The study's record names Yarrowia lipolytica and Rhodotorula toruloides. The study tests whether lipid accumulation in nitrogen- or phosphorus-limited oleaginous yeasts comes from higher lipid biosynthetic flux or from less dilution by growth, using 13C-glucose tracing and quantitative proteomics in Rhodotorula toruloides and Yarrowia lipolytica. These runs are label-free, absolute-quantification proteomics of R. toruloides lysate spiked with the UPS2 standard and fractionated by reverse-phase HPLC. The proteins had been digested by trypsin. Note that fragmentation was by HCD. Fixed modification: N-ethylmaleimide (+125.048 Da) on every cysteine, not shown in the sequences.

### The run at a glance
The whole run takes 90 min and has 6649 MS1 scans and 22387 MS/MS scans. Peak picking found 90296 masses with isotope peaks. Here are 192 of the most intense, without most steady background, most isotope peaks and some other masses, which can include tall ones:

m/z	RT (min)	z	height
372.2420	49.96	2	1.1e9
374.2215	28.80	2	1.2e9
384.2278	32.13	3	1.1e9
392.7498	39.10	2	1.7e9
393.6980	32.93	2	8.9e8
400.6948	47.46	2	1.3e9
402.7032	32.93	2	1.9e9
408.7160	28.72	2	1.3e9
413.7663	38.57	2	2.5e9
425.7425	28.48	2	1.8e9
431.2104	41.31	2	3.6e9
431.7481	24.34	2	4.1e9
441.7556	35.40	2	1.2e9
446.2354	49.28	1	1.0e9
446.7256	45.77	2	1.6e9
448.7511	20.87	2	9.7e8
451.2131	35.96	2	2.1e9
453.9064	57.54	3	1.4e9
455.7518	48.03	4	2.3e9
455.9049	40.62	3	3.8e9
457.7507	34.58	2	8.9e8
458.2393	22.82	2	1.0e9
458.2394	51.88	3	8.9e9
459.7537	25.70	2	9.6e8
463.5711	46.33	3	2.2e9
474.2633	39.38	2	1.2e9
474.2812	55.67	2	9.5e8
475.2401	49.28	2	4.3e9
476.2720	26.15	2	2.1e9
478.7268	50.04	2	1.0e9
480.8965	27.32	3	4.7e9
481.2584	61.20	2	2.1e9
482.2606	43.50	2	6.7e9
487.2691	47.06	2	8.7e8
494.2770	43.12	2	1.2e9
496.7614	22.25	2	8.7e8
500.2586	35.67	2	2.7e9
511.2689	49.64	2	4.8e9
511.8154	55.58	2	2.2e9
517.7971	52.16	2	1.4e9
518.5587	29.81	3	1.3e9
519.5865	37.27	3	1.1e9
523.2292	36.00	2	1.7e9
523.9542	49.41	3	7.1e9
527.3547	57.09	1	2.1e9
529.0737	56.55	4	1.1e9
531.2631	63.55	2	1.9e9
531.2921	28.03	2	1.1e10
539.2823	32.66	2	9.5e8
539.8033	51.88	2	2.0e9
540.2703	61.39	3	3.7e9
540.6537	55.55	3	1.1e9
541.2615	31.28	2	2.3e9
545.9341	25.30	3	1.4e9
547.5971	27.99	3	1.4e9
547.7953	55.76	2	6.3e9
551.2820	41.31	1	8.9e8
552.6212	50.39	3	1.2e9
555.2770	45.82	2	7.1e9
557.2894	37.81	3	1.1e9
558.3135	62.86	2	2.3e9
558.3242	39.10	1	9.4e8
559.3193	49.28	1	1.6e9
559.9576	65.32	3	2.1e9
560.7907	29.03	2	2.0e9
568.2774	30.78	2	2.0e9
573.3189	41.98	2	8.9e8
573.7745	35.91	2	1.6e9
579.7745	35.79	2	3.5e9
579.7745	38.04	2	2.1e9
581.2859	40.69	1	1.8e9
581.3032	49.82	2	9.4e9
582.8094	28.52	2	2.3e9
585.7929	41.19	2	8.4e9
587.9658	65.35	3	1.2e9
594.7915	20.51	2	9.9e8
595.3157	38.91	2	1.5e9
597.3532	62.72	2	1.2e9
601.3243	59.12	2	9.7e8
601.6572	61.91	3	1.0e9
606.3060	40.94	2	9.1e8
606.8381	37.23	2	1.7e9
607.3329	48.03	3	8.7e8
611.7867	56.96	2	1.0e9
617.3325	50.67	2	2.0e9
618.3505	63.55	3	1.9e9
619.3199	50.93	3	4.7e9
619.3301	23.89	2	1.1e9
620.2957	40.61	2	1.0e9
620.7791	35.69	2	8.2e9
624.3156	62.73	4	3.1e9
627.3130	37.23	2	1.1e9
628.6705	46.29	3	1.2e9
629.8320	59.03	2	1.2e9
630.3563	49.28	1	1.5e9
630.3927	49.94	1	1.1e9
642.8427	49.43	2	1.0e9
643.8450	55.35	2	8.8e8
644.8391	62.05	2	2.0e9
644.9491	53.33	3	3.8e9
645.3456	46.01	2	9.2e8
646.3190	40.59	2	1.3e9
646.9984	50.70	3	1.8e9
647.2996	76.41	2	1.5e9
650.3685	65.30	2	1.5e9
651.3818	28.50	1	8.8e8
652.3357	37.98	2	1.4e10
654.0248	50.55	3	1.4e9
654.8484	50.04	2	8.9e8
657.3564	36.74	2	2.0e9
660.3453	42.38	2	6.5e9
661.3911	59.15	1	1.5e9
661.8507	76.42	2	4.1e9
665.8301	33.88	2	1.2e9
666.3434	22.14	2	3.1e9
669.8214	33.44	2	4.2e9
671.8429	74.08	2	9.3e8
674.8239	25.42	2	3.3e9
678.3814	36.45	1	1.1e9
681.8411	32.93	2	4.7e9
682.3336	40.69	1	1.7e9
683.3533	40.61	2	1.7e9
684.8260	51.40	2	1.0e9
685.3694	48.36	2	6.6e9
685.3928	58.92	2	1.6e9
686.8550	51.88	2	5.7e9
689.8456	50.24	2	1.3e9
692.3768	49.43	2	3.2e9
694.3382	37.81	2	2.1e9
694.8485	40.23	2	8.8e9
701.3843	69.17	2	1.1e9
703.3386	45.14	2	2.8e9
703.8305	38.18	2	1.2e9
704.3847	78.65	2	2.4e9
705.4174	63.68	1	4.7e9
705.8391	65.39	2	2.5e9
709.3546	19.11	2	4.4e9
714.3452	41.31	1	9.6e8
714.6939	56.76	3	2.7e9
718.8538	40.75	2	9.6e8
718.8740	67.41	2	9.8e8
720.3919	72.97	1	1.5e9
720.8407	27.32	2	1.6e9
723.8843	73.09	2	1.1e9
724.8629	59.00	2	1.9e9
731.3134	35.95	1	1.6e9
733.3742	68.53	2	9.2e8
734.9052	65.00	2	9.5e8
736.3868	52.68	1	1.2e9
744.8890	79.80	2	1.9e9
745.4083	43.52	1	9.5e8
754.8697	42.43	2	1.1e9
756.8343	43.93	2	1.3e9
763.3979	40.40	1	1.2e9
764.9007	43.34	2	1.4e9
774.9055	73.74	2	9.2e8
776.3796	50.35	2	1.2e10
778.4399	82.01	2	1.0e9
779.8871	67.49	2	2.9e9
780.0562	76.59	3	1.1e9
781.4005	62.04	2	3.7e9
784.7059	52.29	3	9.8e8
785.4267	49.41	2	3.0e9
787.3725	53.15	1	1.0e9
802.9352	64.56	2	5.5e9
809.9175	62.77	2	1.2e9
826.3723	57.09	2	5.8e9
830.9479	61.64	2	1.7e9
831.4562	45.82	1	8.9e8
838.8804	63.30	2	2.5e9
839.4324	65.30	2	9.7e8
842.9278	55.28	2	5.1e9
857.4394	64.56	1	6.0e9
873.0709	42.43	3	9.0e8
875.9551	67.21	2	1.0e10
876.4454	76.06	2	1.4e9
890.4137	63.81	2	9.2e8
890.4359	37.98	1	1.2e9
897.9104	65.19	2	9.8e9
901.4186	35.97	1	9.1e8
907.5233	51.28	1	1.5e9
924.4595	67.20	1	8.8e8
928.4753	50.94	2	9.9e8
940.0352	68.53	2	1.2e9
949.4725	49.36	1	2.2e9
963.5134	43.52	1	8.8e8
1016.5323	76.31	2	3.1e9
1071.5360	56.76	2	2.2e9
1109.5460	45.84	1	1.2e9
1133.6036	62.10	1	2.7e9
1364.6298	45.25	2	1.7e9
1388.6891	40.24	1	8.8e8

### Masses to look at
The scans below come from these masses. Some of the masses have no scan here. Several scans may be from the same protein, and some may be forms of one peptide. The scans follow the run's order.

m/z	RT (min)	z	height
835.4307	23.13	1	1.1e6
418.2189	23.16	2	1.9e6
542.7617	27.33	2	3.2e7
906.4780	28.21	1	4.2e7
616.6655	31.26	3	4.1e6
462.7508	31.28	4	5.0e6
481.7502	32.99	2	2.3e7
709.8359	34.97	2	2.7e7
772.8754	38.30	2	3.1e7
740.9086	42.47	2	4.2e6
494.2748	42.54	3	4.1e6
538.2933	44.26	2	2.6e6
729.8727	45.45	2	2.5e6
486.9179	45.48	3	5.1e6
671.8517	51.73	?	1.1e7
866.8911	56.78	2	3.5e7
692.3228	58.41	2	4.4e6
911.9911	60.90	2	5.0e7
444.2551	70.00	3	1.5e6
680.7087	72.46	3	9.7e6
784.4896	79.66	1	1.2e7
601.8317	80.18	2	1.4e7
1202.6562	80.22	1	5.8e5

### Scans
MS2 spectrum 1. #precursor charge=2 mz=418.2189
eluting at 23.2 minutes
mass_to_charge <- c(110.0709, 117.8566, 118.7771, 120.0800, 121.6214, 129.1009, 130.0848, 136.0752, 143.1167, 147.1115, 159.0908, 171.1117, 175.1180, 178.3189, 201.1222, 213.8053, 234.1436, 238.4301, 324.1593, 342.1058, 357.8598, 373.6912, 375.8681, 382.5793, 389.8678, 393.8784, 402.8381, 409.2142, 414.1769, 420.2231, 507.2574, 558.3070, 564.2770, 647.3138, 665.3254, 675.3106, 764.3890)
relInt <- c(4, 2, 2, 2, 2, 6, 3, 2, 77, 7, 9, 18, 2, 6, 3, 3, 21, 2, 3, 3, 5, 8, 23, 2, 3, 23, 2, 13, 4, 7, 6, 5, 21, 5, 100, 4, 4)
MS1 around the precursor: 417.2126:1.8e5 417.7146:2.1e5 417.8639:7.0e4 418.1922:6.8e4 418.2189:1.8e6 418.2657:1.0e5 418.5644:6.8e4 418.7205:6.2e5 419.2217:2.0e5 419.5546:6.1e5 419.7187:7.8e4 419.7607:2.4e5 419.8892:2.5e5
Leading candidate: AVTGSWSK, probability 0.99
Source protein: phosphoserine transaminase (FGENESH: predicted gene_7.280, A0A0K3CE89)
Fragment ions: 665.3254 y6, 143.1167 a2, 234.1436 y2, 564.2770 y5, 171.1117 b2, 409.2142 p-H2O 2+, 159.0908 imm W, 373.6912 y7-H2O 2+, 420.2231 y3, 147.1115 y1, 507.2574 y4, 129.1009 y1-H2O, 647.3138 y6-H2O, 764.3890 y7, 324.1593 y6-H2O 2+, 201.1222 int. VT, 130.0848 y1-NH3

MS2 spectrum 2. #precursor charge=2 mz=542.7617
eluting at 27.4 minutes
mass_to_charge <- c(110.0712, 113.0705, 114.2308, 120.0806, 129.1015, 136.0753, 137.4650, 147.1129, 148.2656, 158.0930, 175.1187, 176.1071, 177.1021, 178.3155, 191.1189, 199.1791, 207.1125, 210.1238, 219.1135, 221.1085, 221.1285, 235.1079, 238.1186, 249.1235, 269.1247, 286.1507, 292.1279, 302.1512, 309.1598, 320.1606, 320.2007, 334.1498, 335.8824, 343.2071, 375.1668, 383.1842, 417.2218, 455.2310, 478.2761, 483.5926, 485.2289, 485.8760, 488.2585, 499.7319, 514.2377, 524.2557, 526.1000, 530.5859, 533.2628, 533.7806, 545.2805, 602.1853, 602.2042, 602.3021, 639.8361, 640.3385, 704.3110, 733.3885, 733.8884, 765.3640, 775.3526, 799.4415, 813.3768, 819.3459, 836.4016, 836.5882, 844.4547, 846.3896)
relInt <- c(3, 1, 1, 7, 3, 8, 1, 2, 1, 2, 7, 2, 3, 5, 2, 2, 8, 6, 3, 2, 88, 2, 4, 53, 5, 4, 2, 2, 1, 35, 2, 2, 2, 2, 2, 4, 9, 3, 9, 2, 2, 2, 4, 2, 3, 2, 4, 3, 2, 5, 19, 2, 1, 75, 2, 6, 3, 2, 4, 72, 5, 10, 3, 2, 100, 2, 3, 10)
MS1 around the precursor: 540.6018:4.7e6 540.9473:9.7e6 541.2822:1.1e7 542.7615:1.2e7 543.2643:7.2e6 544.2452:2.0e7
Leading candidate: TFAYGGAGQGR, probability 0.90
Fragment ions: 836.4016 y9, 221.1285 a2, 602.3021 y7, 765.3640 y8, 249.1235 b2, 320.1606 b3, 545.2805 y6, 417.2218 y4, 207.1125 int. AY-CO, 136.0753 imm Y, 175.1187 y1, 120.0806 imm F, 383.1842 y8 2+, 488.2585 y5, 219.1135 int. FA, 158.0930 y1-NH3, 302.1512 b3-H2O, 292.1279 int. AYG, 235.1079 int. AY, 191.1189 int. FA-CO

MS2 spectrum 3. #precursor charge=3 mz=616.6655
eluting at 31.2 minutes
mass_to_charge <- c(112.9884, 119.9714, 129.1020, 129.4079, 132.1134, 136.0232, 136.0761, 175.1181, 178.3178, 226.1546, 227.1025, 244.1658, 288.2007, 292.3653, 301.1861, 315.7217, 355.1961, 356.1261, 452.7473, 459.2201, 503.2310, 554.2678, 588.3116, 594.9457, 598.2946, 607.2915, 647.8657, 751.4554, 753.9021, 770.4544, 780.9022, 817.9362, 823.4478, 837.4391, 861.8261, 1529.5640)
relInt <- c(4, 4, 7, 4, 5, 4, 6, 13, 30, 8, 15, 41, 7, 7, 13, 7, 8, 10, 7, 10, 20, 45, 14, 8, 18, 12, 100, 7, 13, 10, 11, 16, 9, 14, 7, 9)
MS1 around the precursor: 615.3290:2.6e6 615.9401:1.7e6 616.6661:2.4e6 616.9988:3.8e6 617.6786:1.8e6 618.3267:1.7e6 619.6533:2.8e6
Leading candidate: GRGAPDSPSPRPGSVAALR, probability 0.90
Source protein: Uncharacterized protein (FGENESH: predicted gene_11.291, A0A0K3CJS8)
Fragment ions: 647.8657 y13 2+, 554.2678 b6, 817.9362 y17 2+, 837.4391 b18 2+, 753.9021 y15 2+, 175.1181 y1, 780.9022 b17 2+, 770.4544 y8, 288.2007 y2

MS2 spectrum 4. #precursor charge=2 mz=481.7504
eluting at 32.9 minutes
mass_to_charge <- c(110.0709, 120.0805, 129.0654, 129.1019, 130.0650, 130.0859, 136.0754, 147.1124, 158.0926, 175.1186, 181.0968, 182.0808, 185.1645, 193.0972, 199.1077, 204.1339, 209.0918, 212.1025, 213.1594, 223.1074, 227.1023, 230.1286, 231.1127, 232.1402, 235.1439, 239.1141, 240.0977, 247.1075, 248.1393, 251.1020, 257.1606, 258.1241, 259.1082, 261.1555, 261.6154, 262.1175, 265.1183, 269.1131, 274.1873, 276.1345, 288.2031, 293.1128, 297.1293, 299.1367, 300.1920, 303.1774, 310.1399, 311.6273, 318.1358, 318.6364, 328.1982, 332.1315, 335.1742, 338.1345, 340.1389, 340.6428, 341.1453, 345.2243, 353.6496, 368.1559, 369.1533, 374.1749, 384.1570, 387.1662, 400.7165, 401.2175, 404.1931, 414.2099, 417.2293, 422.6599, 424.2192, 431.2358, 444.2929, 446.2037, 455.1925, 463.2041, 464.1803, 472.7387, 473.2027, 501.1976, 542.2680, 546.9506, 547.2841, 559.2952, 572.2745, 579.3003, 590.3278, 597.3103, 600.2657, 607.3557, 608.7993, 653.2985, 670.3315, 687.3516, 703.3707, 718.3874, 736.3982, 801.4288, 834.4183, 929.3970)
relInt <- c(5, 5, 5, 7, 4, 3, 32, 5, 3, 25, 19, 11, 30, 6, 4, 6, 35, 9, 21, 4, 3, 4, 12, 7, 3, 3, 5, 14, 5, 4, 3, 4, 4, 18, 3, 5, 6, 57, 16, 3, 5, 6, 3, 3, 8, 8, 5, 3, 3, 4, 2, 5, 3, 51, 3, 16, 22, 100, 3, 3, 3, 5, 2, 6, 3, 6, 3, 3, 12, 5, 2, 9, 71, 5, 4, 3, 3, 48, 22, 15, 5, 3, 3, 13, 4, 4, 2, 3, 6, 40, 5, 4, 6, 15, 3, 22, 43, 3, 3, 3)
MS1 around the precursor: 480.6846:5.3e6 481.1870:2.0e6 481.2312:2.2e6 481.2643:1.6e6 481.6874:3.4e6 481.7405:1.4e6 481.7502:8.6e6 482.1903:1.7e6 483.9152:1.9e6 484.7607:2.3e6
Leading candidate: EPEYVAVR, probability 0.99
Source protein: ATP-dependent RNA helicase (FGENESH: predicted gene_1.321, A0A0K3C7L1)
Fragment ions: 345.2243 y3, 444.2929 y4, 338.1345 b3-H2O, 736.3982 y6, 607.3557 y5, 209.0918 b2-H2O, 136.0754 imm Y, 175.1186 y1, 718.3874 y6-H2O, 274.1873 y2, 501.1976 b4-H2O, 417.2293 y7 2+, 293.1128 int. EY, 600.2657 b5-H2O, 265.1183 int. EY-CO, 199.1077 a2, 257.1606 y2-NH3, 158.0926 y1-NH3, 227.1023 b2, 328.1982 y3-NH3, 590.3278 y5-NH3

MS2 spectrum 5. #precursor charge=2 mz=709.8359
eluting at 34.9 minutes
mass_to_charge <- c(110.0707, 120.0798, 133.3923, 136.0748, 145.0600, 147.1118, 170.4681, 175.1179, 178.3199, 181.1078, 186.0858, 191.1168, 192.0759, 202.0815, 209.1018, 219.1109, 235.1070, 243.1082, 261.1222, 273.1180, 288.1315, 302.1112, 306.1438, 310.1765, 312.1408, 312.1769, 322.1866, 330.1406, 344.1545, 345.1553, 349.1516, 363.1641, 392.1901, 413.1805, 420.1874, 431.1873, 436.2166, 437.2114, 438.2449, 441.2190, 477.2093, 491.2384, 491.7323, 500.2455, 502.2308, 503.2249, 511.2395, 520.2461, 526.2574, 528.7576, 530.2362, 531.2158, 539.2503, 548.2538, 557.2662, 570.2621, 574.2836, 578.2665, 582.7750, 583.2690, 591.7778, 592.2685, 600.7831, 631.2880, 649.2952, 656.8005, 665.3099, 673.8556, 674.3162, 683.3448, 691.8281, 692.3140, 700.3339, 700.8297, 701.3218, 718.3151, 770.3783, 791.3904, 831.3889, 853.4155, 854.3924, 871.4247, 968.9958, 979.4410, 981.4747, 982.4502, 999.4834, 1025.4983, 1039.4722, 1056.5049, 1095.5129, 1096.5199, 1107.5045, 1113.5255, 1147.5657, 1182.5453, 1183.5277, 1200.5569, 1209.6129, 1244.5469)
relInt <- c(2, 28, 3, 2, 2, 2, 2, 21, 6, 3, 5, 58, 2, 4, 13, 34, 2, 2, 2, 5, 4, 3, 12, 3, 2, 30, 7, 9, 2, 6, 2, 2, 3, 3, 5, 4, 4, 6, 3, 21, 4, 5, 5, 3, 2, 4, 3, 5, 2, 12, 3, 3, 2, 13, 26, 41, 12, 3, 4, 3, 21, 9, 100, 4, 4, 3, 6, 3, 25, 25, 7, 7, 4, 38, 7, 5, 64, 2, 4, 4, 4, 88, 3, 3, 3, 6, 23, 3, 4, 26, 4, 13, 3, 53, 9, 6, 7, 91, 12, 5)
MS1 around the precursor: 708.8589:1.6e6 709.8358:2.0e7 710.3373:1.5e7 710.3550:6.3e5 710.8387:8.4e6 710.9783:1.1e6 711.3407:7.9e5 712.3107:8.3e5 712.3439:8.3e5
Leading candidate: unknown

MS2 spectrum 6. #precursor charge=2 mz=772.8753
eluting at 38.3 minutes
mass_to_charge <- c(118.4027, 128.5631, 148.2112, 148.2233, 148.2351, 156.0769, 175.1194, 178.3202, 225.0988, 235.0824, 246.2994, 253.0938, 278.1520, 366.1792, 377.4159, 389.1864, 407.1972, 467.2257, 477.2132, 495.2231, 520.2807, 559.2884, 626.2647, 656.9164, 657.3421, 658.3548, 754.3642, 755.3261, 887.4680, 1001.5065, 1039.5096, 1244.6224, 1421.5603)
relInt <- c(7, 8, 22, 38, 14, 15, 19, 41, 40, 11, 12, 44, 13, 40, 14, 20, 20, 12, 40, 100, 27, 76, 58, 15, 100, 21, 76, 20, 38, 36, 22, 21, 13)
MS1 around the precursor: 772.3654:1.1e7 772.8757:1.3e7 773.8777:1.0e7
Leading candidate: ASAAGWNGTAVPASER, probability 0.90
Source protein: Putative amino acid transporter (FGENESH: predicted gene_8.428, A0A0K3CJ85)
Fragment ions: 559.2884 y5, 887.4680 y9, 1001.5065 y10, 1244.6224 y12, 658.3548 y6, 175.1194 y1

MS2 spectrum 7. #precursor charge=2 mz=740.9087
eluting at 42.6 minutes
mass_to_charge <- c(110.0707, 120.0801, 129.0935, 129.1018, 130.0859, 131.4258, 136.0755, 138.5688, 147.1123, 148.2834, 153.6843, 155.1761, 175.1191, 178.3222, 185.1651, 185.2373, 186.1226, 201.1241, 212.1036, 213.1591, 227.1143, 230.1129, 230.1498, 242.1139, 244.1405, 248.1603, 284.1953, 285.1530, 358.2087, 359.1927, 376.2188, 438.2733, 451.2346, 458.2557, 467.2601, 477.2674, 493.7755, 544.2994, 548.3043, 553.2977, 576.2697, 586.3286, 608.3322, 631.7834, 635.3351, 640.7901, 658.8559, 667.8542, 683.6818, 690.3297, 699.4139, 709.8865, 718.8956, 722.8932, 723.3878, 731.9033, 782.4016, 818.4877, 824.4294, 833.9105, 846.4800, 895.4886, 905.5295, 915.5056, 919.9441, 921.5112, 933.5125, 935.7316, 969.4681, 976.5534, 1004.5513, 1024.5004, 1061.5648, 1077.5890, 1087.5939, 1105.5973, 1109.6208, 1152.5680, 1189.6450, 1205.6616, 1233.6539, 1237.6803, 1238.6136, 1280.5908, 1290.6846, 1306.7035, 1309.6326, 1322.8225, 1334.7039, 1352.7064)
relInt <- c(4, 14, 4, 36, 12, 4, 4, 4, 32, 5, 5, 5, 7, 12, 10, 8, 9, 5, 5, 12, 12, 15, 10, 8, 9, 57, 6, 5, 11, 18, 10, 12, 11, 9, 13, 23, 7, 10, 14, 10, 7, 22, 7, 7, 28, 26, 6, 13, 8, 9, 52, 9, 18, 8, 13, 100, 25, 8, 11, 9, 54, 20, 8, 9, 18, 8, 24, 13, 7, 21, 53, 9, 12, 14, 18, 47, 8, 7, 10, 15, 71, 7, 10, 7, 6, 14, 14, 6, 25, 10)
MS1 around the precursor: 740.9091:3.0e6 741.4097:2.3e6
Leading candidate: SRQTLLFSATQTK, probability 0.99
Source protein: ATP-dependent RNA helicase (FGENESH: predicted gene_1.321, A0A0K3C7L1)
Fragment ions: 731.9033 p-H2O 2+, 1233.6539 b11, 248.1603 y2, 846.4800 b7, 1004.5513 b9, 699.4139 b6, 1105.5973 b10, 129.1018 y1-H2O, 147.1123 y1, 635.3351 y6, 1334.7039 b12, 782.4016 y7, 933.5125 b8, 477.2674 y4, 586.3286 b5, 976.5534 a9, 895.4886 y8, 1087.5939 b10-H2O, 359.1927 y3-NH3, 1205.6616 a11, 230.1129 int. QT, 120.0801 imm F, 548.3043 y5, 1306.7035 a12, 467.2601 b8 2+, 667.8542 b12 2+, 227.1143 b2-NH3, 130.0859 y1-NH3, 358.2087 y3-H2O, 544.2994 b10-H2O 2+, 230.1498 y2-H2O, 376.2188 y3, 553.2977 b10 2+, 458.2557 b8-H2O 2+, 244.1405 b2, 915.5056 b8-H2O, 1109.6208 y10, 818.4877 a7, 1237.6803 y11, 608.3322 b11-H2O 2+, 493.7755 b9-H2O 2+, 658.8559 b12-H2O 2+, 212.1036 int. QT-H2O

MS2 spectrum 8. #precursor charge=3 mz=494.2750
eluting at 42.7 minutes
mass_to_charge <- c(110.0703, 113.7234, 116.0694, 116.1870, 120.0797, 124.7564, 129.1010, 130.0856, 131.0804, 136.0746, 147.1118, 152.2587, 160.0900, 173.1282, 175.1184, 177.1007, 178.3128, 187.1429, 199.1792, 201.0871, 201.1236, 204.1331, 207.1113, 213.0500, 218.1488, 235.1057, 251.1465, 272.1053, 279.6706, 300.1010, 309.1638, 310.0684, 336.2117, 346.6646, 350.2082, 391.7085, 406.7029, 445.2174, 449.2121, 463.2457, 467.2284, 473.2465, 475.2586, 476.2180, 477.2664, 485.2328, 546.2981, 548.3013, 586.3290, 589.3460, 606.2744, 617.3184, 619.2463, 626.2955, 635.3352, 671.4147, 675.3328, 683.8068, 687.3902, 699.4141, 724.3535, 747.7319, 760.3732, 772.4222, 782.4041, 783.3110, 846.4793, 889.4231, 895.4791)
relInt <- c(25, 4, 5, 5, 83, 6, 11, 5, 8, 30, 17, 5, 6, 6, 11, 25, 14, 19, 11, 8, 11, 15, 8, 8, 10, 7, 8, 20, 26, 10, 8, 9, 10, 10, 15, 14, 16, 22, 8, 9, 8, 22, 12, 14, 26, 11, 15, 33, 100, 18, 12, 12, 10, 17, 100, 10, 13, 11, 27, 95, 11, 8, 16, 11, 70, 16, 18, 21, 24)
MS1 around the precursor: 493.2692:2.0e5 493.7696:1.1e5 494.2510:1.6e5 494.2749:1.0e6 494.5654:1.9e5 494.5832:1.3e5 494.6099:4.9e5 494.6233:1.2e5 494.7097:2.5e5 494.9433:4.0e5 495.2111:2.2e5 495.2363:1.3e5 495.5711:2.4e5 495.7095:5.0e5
Same neutral mass as scan 7, in a different charge state and at about the same time. Recurring here: that scan's b6, b7, y1, y4, y5, y6, y7 and y8.
Leading candidate: SRQTLLFSATQTK, probability 0.99
Source protein: ATP-dependent RNA helicase (FGENESH: predicted gene_1.321, A0A0K3C7L1)
Fragment ions: 635.3352 y6, 586.3290 b5, 699.4141 b6, 120.0797 imm F, 782.4041 y7, 548.3013 y5, 477.2664 y4, 895.4791 y8, 473.2465 b4, 846.4793 b7, 147.1118 y1, 350.2082 b6 2+, 391.7085 y7 2+, 617.3184 y6-H2O, 129.1010 y1-H2O, 671.4147 a6, 309.1638 y6-H2O 2+, 207.1113 int. FS-CO, 235.1057 int. FS, 130.0856 y1-NH3, 116.0694 y2-NH3 2+

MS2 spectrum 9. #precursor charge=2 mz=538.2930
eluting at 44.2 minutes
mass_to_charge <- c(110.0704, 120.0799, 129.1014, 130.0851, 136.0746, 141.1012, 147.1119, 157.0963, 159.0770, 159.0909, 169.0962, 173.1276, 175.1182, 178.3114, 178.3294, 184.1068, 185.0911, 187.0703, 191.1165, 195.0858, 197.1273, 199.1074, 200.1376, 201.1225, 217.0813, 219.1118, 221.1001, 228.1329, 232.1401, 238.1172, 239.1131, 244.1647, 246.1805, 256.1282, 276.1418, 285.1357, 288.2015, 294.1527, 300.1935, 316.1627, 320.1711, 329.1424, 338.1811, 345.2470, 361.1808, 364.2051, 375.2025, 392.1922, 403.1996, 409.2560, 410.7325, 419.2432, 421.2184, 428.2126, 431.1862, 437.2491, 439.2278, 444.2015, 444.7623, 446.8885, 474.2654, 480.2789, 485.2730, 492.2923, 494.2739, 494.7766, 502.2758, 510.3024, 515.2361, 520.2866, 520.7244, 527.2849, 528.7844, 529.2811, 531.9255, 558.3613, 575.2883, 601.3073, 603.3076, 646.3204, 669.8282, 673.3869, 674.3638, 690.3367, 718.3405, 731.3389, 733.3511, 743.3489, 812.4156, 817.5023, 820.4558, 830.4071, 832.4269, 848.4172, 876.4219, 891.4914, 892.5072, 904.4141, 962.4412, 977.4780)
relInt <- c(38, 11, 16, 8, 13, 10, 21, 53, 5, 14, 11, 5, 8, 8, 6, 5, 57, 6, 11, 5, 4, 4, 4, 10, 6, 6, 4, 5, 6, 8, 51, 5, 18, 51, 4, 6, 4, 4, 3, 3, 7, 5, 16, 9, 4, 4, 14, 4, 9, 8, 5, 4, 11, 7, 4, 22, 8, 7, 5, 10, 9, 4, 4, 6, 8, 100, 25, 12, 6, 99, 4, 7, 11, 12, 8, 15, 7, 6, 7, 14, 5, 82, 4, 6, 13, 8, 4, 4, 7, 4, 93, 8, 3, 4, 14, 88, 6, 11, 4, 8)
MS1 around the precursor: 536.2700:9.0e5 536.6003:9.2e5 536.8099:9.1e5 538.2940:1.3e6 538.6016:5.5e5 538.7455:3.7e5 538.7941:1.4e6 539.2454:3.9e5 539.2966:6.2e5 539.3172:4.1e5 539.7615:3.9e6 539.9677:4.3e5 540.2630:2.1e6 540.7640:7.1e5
Leading candidate: SPAFDNVVVK, probability 0.99
Source protein: phosphoserine transaminase (FGENESH: predicted gene_7.280, A0A0K3CE89)
Fragment ions: 494.7766 y9 2+, 820.4558 y7, 891.4914 y8, 673.3869 y6, 185.0911 b2, 157.0963 a2, 256.1282 b3, 437.2491 y8-H2O 2+, 147.1119 y1, 246.1805 y2, 129.1014 y1-H2O, 558.3613 y5, 375.2025 a4, 529.2811 p-H2O 2+, 191.1165 int. AF-CO, 120.0799 imm F, 169.0962 int. PA, 141.1012 int. PA-CO, 403.1996 b4, 345.2470 y3, 130.0851 y1-NH3, 830.4071 b8, 731.3389 b7, 238.1172 b3-H2O, 428.2126 int. DNVV, 219.1118 int. AF, 410.7325 y7 2+, 228.1329 a3, 329.1424 int. DNV, 316.1627 int. PAF

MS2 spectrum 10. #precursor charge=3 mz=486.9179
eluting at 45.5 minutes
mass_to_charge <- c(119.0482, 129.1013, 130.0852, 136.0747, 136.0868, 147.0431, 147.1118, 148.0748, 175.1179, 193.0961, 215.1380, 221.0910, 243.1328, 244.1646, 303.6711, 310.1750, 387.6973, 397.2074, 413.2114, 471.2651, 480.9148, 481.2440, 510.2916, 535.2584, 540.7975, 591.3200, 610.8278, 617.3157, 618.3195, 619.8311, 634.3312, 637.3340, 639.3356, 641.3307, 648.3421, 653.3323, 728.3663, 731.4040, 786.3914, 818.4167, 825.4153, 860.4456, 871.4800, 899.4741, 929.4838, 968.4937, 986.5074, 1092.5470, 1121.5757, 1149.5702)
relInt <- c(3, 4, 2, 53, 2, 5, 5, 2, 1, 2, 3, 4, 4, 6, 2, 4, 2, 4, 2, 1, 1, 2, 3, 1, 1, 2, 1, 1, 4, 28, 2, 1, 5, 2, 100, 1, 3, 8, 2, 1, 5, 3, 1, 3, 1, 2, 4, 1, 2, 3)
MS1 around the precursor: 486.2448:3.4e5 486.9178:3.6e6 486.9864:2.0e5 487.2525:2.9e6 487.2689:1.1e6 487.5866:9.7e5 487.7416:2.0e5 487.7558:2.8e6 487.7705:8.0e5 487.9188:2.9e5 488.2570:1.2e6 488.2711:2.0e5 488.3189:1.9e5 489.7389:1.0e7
Leading candidate: YGGTRVPSMLSYK, probability 0.99
Source protein: phosphoserine transaminase (FGENESH: predicted gene_7.280, A0A0K3CE89)
Fragment ions: 648.3421 y12 2+, 136.0747 imm Y, 619.8311 y11 2+, 639.3356 y12-H2O 2+, 147.1118 y1, 825.4153 y7, 397.2074 y3, 221.0910 b2, 310.1750 y2, 129.1013 y1-H2O, 1149.5702 b11, 728.3663 y6, 510.2916 y4, 193.0961 a2, 130.0852 y1-NH3, 413.2114 y7 2+, 481.2440 p-NH3 3+, 641.3307 y5, 634.3312 b6, 591.3200 y10 2+, 1121.5757 a11, 610.8278 y11-H2O 2+, 818.4167 b8, 535.2584 b5, 540.7975 y9 2+, 480.9148 p-H2O 3+

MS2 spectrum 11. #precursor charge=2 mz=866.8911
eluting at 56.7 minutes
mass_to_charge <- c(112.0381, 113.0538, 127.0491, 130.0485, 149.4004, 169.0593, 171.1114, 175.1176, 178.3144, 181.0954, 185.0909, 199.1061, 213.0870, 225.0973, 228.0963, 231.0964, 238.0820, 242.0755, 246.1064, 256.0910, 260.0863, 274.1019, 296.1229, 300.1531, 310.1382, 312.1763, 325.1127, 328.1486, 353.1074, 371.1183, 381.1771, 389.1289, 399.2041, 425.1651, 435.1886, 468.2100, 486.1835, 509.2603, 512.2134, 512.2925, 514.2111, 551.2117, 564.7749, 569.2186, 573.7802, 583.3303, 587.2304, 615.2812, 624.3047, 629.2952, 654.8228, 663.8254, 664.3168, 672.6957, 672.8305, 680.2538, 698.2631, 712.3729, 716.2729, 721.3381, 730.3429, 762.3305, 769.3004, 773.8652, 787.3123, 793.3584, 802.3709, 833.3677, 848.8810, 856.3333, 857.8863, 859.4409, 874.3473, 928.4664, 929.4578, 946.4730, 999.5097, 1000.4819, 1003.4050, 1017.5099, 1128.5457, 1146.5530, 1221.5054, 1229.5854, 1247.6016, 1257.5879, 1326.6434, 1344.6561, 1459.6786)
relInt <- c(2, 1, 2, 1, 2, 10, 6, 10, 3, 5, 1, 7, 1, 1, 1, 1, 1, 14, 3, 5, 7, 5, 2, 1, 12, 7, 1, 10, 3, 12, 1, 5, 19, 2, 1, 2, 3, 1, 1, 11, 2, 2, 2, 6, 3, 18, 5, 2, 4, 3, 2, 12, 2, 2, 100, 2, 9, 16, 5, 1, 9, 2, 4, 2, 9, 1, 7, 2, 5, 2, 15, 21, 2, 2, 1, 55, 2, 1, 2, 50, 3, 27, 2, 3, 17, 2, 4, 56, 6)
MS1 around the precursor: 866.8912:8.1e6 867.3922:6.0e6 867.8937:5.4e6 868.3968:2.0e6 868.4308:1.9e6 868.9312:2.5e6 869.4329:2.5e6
Leading candidate: (ac)-SGSDPTEASFEALSHR, probability 0.99
Source protein: RHTO0S02e06084g1_1 (RHTO0S_02e06084g, A0A061APR7)
Fragment ions: 672.8305 y12 2+, 1344.6561 y12, 946.4730 y8, 1017.5099 y9, 1146.5530 y10, 859.4409 y7, 583.3303 y5, 1247.6016 y11, 712.3729 y6, 857.8863 p-H2O 2+, 242.0755 int. GSD-H2O, 371.1183 b4-H2O, 663.8254 y12-H2O 2+, 310.1382 int. PTE-H2O, 512.2925 y4, 175.1176 y1, 328.1486 int. PTE, 169.0593 b2-H2O, 730.3429 y13 2+, 698.2631 b7-H2O, 787.3123 b8, 260.0863 int. GSD, 802.3709 y15 2+, 312.1763 y2, 199.1061 int. PT, 1459.6786 y13, 569.2186 b6-H2O, 171.1114 int. PT-CO, 389.1289 b4, 256.0910 b3-H2O, 587.2304 b6, 181.0954 int. PT-H2O, 274.1019 b3, 716.2729 b7, 624.3047 y11 2+, 769.3004 b8-H2O, 1326.6434 y12-H2O, 1128.5457 y10-H2O, 573.7802 y10 2+, 1229.5854 y11-H2O, 246.1064 a3, 486.1835 b5, 856.3333 b9-H2O, 928.4664 y8-H2O, 874.3473 b9, 664.3168 y12-NH3 2+, 1003.4050 b10-H2O, 564.7749 y10-H2O 2+, 773.8652 y14 2+, 721.3381 y13-H2O 2+, 793.3584 y15-H2O 2+, 1000.4819 y9-NH3, 509.2603 y9 2+, 435.1886 int. EASF, 231.0964 int. TE, 213.0870 int. DP, 225.0973 int. SH, 185.0909 int. DP-CO, 130.0485 b1

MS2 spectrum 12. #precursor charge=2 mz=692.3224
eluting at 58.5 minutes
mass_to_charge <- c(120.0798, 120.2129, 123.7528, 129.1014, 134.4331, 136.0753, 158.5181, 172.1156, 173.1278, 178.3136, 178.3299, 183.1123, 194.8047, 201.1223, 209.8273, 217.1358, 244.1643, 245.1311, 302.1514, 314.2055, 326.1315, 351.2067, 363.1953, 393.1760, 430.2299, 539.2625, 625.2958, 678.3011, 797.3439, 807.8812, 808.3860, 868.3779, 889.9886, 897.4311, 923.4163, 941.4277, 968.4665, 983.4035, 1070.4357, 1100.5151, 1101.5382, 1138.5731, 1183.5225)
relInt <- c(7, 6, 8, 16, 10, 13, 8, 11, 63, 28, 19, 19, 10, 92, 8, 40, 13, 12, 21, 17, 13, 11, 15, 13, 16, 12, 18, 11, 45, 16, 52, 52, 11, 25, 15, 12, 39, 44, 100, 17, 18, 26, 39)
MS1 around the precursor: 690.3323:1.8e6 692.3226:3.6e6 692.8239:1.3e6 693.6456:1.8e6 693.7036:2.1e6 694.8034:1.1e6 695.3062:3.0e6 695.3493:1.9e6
Leading candidate: SLLSDAGDFDTSR, probability 0.99
Source protein: BY PROTMAP: gi|472587074|gb|EMS24573.1| zinc finger, C2H2-type domain containing protein [Rhodosporidium toruloides NP11] gi|647394740|emb|CDR35974.1| RHTO0S01e11342g1_1 [Rhodosporidium toruloides] (FGENESH: predicted gene_2.393, A0A0K3C914)
Fragment ions: 1070.4357 y10, 201.1223 b2, 173.1278 a2, 868.3779 y8, 797.3439 y7, 983.4035 y9, 1183.5225 y11, 183.1123 b2-H2O, 625.2958 y5, 314.2055 b3, 363.1953 y3, 120.0798 imm F

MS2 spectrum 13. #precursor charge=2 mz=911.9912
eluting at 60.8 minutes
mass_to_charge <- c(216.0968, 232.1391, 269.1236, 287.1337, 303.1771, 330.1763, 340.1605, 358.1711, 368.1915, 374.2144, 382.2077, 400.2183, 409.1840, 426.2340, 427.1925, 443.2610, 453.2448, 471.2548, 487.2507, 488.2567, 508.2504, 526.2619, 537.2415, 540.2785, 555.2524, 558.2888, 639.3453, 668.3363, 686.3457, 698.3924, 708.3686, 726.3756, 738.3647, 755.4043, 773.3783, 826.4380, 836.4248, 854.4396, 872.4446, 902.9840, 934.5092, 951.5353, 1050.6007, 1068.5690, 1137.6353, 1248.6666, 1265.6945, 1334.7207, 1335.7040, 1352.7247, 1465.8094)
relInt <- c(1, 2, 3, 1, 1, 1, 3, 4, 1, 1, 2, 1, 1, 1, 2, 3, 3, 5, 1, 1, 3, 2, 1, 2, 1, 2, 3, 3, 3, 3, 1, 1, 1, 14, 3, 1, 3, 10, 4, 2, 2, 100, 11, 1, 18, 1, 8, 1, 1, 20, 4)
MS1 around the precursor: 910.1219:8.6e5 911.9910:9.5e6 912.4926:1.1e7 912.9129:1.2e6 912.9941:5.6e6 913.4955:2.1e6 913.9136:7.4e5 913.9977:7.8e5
Leading candidate: AGASALSQSVPVGPLNAAGR, probability 0.99
Source protein: BY PROTMAP: gi|472587074|gb|EMS24573.1| zinc finger, C2H2-type domain containing protein [Rhodosporidium toruloides NP11] gi|647394740|emb|CDR35974.1| RHTO0S01e11342g1_1 [Rhodosporidium toruloides] (FGENESH: predicted gene_2.393, A0A0K3C914)
Fragment ions: 951.5353 y10, 1352.7247 y14, 1137.6353 y12, 1050.6007 y11, 854.4396 b10-H2O, 1265.6945 y13, 471.2548 b6, 1465.8094 y15, 358.1711 b5, 872.4446 b10, 698.3924 y7, 686.3457 b8, 340.1605 b5-H2O, 773.3783 b9, 453.2448 b6-H2O, 269.1236 b4-H2O, 668.3363 b8-H2O, 443.2610 a6, 382.2077 int. GPLN, 540.2785 b7-H2O, 558.2888 b7, 934.5092 y10-NH3, 232.1391 y2, 902.9840 p-H2O 2+, 374.2144 y4, 488.2567 y5, 1248.6666 y13-NH3, 303.1771 y3, 287.1337 b4, 400.2183 int. ALSQ, 1068.5690 b12, 216.0968 int. SQ, 1334.7207 y14-H2O, 330.1763 a5

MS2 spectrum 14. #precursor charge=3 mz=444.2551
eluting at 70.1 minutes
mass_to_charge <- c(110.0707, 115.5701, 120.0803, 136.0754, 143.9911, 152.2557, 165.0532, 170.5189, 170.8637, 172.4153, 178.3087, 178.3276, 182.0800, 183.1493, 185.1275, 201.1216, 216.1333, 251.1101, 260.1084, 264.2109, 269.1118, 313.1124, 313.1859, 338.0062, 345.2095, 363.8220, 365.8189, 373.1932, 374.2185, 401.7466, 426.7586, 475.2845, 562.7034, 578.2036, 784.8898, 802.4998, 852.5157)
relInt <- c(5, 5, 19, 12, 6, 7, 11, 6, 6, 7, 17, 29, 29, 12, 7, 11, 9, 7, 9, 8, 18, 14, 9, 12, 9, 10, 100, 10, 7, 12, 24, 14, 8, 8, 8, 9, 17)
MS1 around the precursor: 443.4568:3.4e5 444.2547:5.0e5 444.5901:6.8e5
Leading candidate: KLHNVLFPISY, probability 0.80
Source protein: N-acetyltransferase domain-containing protein (FGENESH: predicted gene_6.470, A0A0K3CGH0), if the peptide is right
Fragment ions: 182.0800 y1, 426.7586 b7 2+, 120.0803 imm F, 269.1118 y2, 852.5157 b7, 475.2845 b8 2+, 136.0754 imm Y, 110.0707 imm H

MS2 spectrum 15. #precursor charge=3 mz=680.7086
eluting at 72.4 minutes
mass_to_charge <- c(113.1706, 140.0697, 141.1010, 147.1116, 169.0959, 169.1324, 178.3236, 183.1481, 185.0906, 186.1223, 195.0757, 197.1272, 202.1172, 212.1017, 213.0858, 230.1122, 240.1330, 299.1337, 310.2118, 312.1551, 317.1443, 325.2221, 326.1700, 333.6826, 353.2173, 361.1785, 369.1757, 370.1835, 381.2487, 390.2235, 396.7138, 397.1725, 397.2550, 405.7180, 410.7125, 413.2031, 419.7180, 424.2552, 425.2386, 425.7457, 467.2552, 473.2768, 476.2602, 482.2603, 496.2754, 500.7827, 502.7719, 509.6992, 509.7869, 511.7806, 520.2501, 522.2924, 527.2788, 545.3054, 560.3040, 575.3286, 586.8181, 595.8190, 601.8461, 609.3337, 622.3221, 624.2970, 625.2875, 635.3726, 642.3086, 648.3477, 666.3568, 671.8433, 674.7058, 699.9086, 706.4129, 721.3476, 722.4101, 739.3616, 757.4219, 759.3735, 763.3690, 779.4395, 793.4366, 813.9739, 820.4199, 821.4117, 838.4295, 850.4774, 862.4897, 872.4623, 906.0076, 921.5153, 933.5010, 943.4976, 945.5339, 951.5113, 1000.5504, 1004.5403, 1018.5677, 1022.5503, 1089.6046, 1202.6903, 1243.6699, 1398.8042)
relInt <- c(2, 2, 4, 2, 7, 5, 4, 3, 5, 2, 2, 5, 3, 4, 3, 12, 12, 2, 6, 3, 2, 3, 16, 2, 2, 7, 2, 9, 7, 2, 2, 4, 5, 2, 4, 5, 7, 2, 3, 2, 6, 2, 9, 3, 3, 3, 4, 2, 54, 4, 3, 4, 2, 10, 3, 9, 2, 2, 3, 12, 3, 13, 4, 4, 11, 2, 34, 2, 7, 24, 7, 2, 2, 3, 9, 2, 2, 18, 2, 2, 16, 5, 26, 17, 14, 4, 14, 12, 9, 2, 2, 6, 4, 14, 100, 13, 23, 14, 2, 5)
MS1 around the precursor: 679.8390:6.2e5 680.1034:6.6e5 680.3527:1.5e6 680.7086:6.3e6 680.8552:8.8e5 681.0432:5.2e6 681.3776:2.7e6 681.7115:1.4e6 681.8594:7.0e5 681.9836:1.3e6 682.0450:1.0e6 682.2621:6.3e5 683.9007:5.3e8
Leading candidate: QTSPLDPVLAPAALGPDHLK, probability 0.99
Source protein: Uncharacterized protein (FGENESH: predicted gene_1.81, A0A0K3C6Y4)
Fragment ions: 1018.5677 y10, 509.7869 y10 2+, 666.3568 y6, 838.4295 b8, 699.9086 y14 2+, 1089.6046 y11, 779.4395 y7, 850.4774 y8, 326.1700 int. PLD, 820.4199 b8-H2O, 1202.6903 y12, 1004.5403 b10-H2O, 906.0076 y18 2+, 862.4897 y17 2+, 1022.5503 b10, 624.2970 b6-H2O, 230.1122 b2, 921.5153 y9, 240.1330 int. APA, 609.3337 y5, 642.3086 b6, 545.3054 y11 2+, 757.4219 y15 2+, 933.5010 b9-H2O, 575.3286 y17 3+, 169.0959 int. AP, 381.2487 int. PVLA, 674.7058 p-H2O 3+, 310.2118 int. PVL, 951.5113 b9, 413.2031 int. SPLD, 185.0906 int. SP, 197.1272 int. PV, 1398.8042 y14, 397.2550 y3, 169.1324 int. PV-CO, 141.1010 int. AP-CO, 522.2924 int. PLDPV, 397.1725 b4-NH3, 1000.5504 y10-H2O, 212.1017 b2-H2O, 635.3726 int. PLDPVL, 625.2875 b6-NH3, 739.3616 b7, 601.8461 y12 2+, 425.2386 int. LDPV, 213.0858 b2-NH3, 500.7827 y10-H2O 2+, 312.1551 int. DPV, 202.1172 a2, 147.1116 y1, 299.1337 b3-H2O, 353.2173 int. LAPA, 317.1443 b3, 1243.6699 b13-H2O, 527.2788 b5, 721.3476 b7-H2O, 648.3477 y6-H2O, 390.2235 y7 2+, 425.7457 y8 2+, 333.6826 y6 2+

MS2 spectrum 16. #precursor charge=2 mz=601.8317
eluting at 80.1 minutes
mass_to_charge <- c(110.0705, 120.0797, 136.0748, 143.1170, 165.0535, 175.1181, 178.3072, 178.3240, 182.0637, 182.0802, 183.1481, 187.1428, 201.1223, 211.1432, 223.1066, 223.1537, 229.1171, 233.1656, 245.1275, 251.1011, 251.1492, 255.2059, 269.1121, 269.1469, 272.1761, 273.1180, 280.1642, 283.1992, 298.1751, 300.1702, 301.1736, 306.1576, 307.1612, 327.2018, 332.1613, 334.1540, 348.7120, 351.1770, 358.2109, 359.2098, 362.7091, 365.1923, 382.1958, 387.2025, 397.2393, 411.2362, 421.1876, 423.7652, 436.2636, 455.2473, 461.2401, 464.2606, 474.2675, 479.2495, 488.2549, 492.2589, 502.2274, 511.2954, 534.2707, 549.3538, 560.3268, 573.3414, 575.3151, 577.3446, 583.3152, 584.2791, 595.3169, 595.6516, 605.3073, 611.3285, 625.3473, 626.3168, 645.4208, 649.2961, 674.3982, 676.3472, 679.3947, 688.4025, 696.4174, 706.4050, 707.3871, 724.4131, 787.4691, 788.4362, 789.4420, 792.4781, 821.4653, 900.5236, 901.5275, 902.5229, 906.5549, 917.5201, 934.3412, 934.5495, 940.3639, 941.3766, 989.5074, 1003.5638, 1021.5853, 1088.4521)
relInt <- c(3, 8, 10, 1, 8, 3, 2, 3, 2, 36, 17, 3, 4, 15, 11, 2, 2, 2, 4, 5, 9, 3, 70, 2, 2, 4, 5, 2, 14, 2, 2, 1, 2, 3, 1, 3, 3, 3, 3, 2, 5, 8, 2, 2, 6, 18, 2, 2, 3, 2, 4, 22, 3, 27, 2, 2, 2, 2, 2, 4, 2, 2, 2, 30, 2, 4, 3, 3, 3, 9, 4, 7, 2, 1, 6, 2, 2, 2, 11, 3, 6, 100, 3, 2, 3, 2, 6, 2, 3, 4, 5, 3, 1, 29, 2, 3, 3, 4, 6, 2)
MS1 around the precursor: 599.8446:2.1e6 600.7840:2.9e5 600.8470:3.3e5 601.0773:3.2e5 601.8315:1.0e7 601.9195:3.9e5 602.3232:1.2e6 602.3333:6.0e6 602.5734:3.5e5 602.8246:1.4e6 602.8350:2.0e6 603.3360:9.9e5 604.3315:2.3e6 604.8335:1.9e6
Leading candidate: LHNVLFPISY, probability 0.99
Source protein: N-acetyltransferase domain-containing protein (FGENESH: predicted gene_6.470, A0A0K3CGH0)
Fragment ions: 724.4131 b6, 269.1121 y2, 182.0802 y1, 577.3446 b5, 934.5495 b8, 479.2495 y4, 464.2606 b4, 411.2362 b7 2+, 183.1481 int. PI-CO, 211.1432 int. PI, 298.1751 int. PIS, 696.4174 a6, 136.0748 imm Y, 251.1492 b2, 120.0797 imm F, 365.1923 b3, 626.3168 y5, 707.3871 b6-NH3, 1021.5853 b9, 821.4653 b7, 251.1011 y2-H2O, 906.5549 a8, 280.1642 int. PIS-H2O, 362.7091 b6 2+, 201.1223 int. IS, 461.2401 y4-H2O, 1003.5638 b9-H2O, 549.3538 a5, 245.1275 int. FP, 436.2636 a4, 917.5201 b8-NH3, 110.0705 imm H, 327.2018 int. NVL, 706.4050 b6-H2O, 474.2675 int. NVLF, 358.2109 int. LFP, 351.1770 int. HNV, 511.2954 b9 2+, 382.1958 y3, 223.1537 a2

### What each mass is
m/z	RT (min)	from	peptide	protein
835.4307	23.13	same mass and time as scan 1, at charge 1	AVTGSWSK	phosphoserine transaminase (A0A0K3CE89)
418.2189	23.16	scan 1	AVTGSWSK	phosphoserine transaminase (A0A0K3CE89)
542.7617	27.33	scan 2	TFAYGGAGQGR	-
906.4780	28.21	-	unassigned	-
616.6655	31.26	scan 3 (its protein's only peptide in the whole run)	GRGAPDSPSPRPGSVAALR	Uncharacterized protein (A0A0K3CJS8) (rests on one peptide)
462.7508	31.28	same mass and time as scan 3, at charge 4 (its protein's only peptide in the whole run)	GRGAPDSPSPRPGSVAALR	Uncharacterized protein (A0A0K3CJS8) (rests on one peptide)
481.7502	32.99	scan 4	EPEYVAVR	ATP-dependent RNA helicase (A0A0K3C7L1)
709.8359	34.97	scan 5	unassigned	-
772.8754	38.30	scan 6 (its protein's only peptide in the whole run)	ASAAGWNGTAVPASER	Putative amino acid transporter (A0A0K3CJ85) (rests on one peptide)
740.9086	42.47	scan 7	SRQTLLFSATQTK	ATP-dependent RNA helicase (A0A0K3C7L1)
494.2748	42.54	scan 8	SRQTLLFSATQTK	ATP-dependent RNA helicase (A0A0K3C7L1)
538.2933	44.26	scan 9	SPAFDNVVVK	phosphoserine transaminase (A0A0K3CE89)
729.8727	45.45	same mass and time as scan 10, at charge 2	YGGTRVPSMLSYK	phosphoserine transaminase (A0A0K3CE89)
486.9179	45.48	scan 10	YGGTRVPSMLSYK	phosphoserine transaminase (A0A0K3CE89)
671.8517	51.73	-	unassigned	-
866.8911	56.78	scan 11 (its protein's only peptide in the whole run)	(ac)-SGSDPTEASFEALSHR	RHTO0S02e06084g1_1 (A0A061APR7) (rests on one peptide)
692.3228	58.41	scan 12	SLLSDAGDFDTSR	BY PROTMAP: gi|472587074|gb|EMS24573.1| zinc finger, C2H2-type domain containing protein [Rhodosporidium toruloides NP11] gi|647394740|emb|CDR35974.1| RHTO0S01e11342g1_1 [Rhodosporidium toruloides] (A0A0K3C914)
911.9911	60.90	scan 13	AGASALSQSVPVGPLNAAGR	BY PROTMAP: gi|472587074|gb|EMS24573.1| zinc finger, C2H2-type domain containing protein [Rhodosporidium toruloides NP11] gi|647394740|emb|CDR35974.1| RHTO0S01e11342g1_1 [Rhodosporidium toruloides] (A0A0K3C914)
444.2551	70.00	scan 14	KLHNVLFPISY (uncertain)	N-acetyltransferase domain-containing protein (A0A0K3CGH0), if the peptide is right
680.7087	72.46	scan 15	QTSPLDPVLAPAALGPDHLK	Uncharacterized protein (A0A0K3C6Y4)
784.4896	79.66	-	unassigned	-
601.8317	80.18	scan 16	LHNVLFPISY	N-acetyltransferase domain-containing protein (A0A0K3CGH0)
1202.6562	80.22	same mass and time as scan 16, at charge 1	LHNVLFPISY	N-acetyltransferase domain-containing protein (A0A0K3CGH0)

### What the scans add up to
- Scans 1, 9 and 10: 3 peptides of phosphoserine transaminase (FGENESH: predicted gene_7.280, A0A0K3CE89). These scans cover residues 54-63, 119-126 and 263-275 of its 420 residues.
- Scans 4, 7 and 8: 2 peptides of ATP-dependent RNA helicase (FGENESH: predicted gene_1.321, A0A0K3C7L1). These scans cover residues 224-236 and 248-255 of its 822 residues.
- Scans 12 and 13: 2 peptides of BY PROTMAP: gi|472587074|gb|EMS24573.1| zinc finger, C2H2-type domain containing protein [Rhodosporidium toruloides NP11] gi|647394740|emb|CDR35974.1| RHTO0S01e11342g1_1 [Rhodosporidium toruloides] (FGENESH: predicted gene_2.393, A0A0K3C914). These scans cover residues 73-92 and 233-245 of its 405 residues.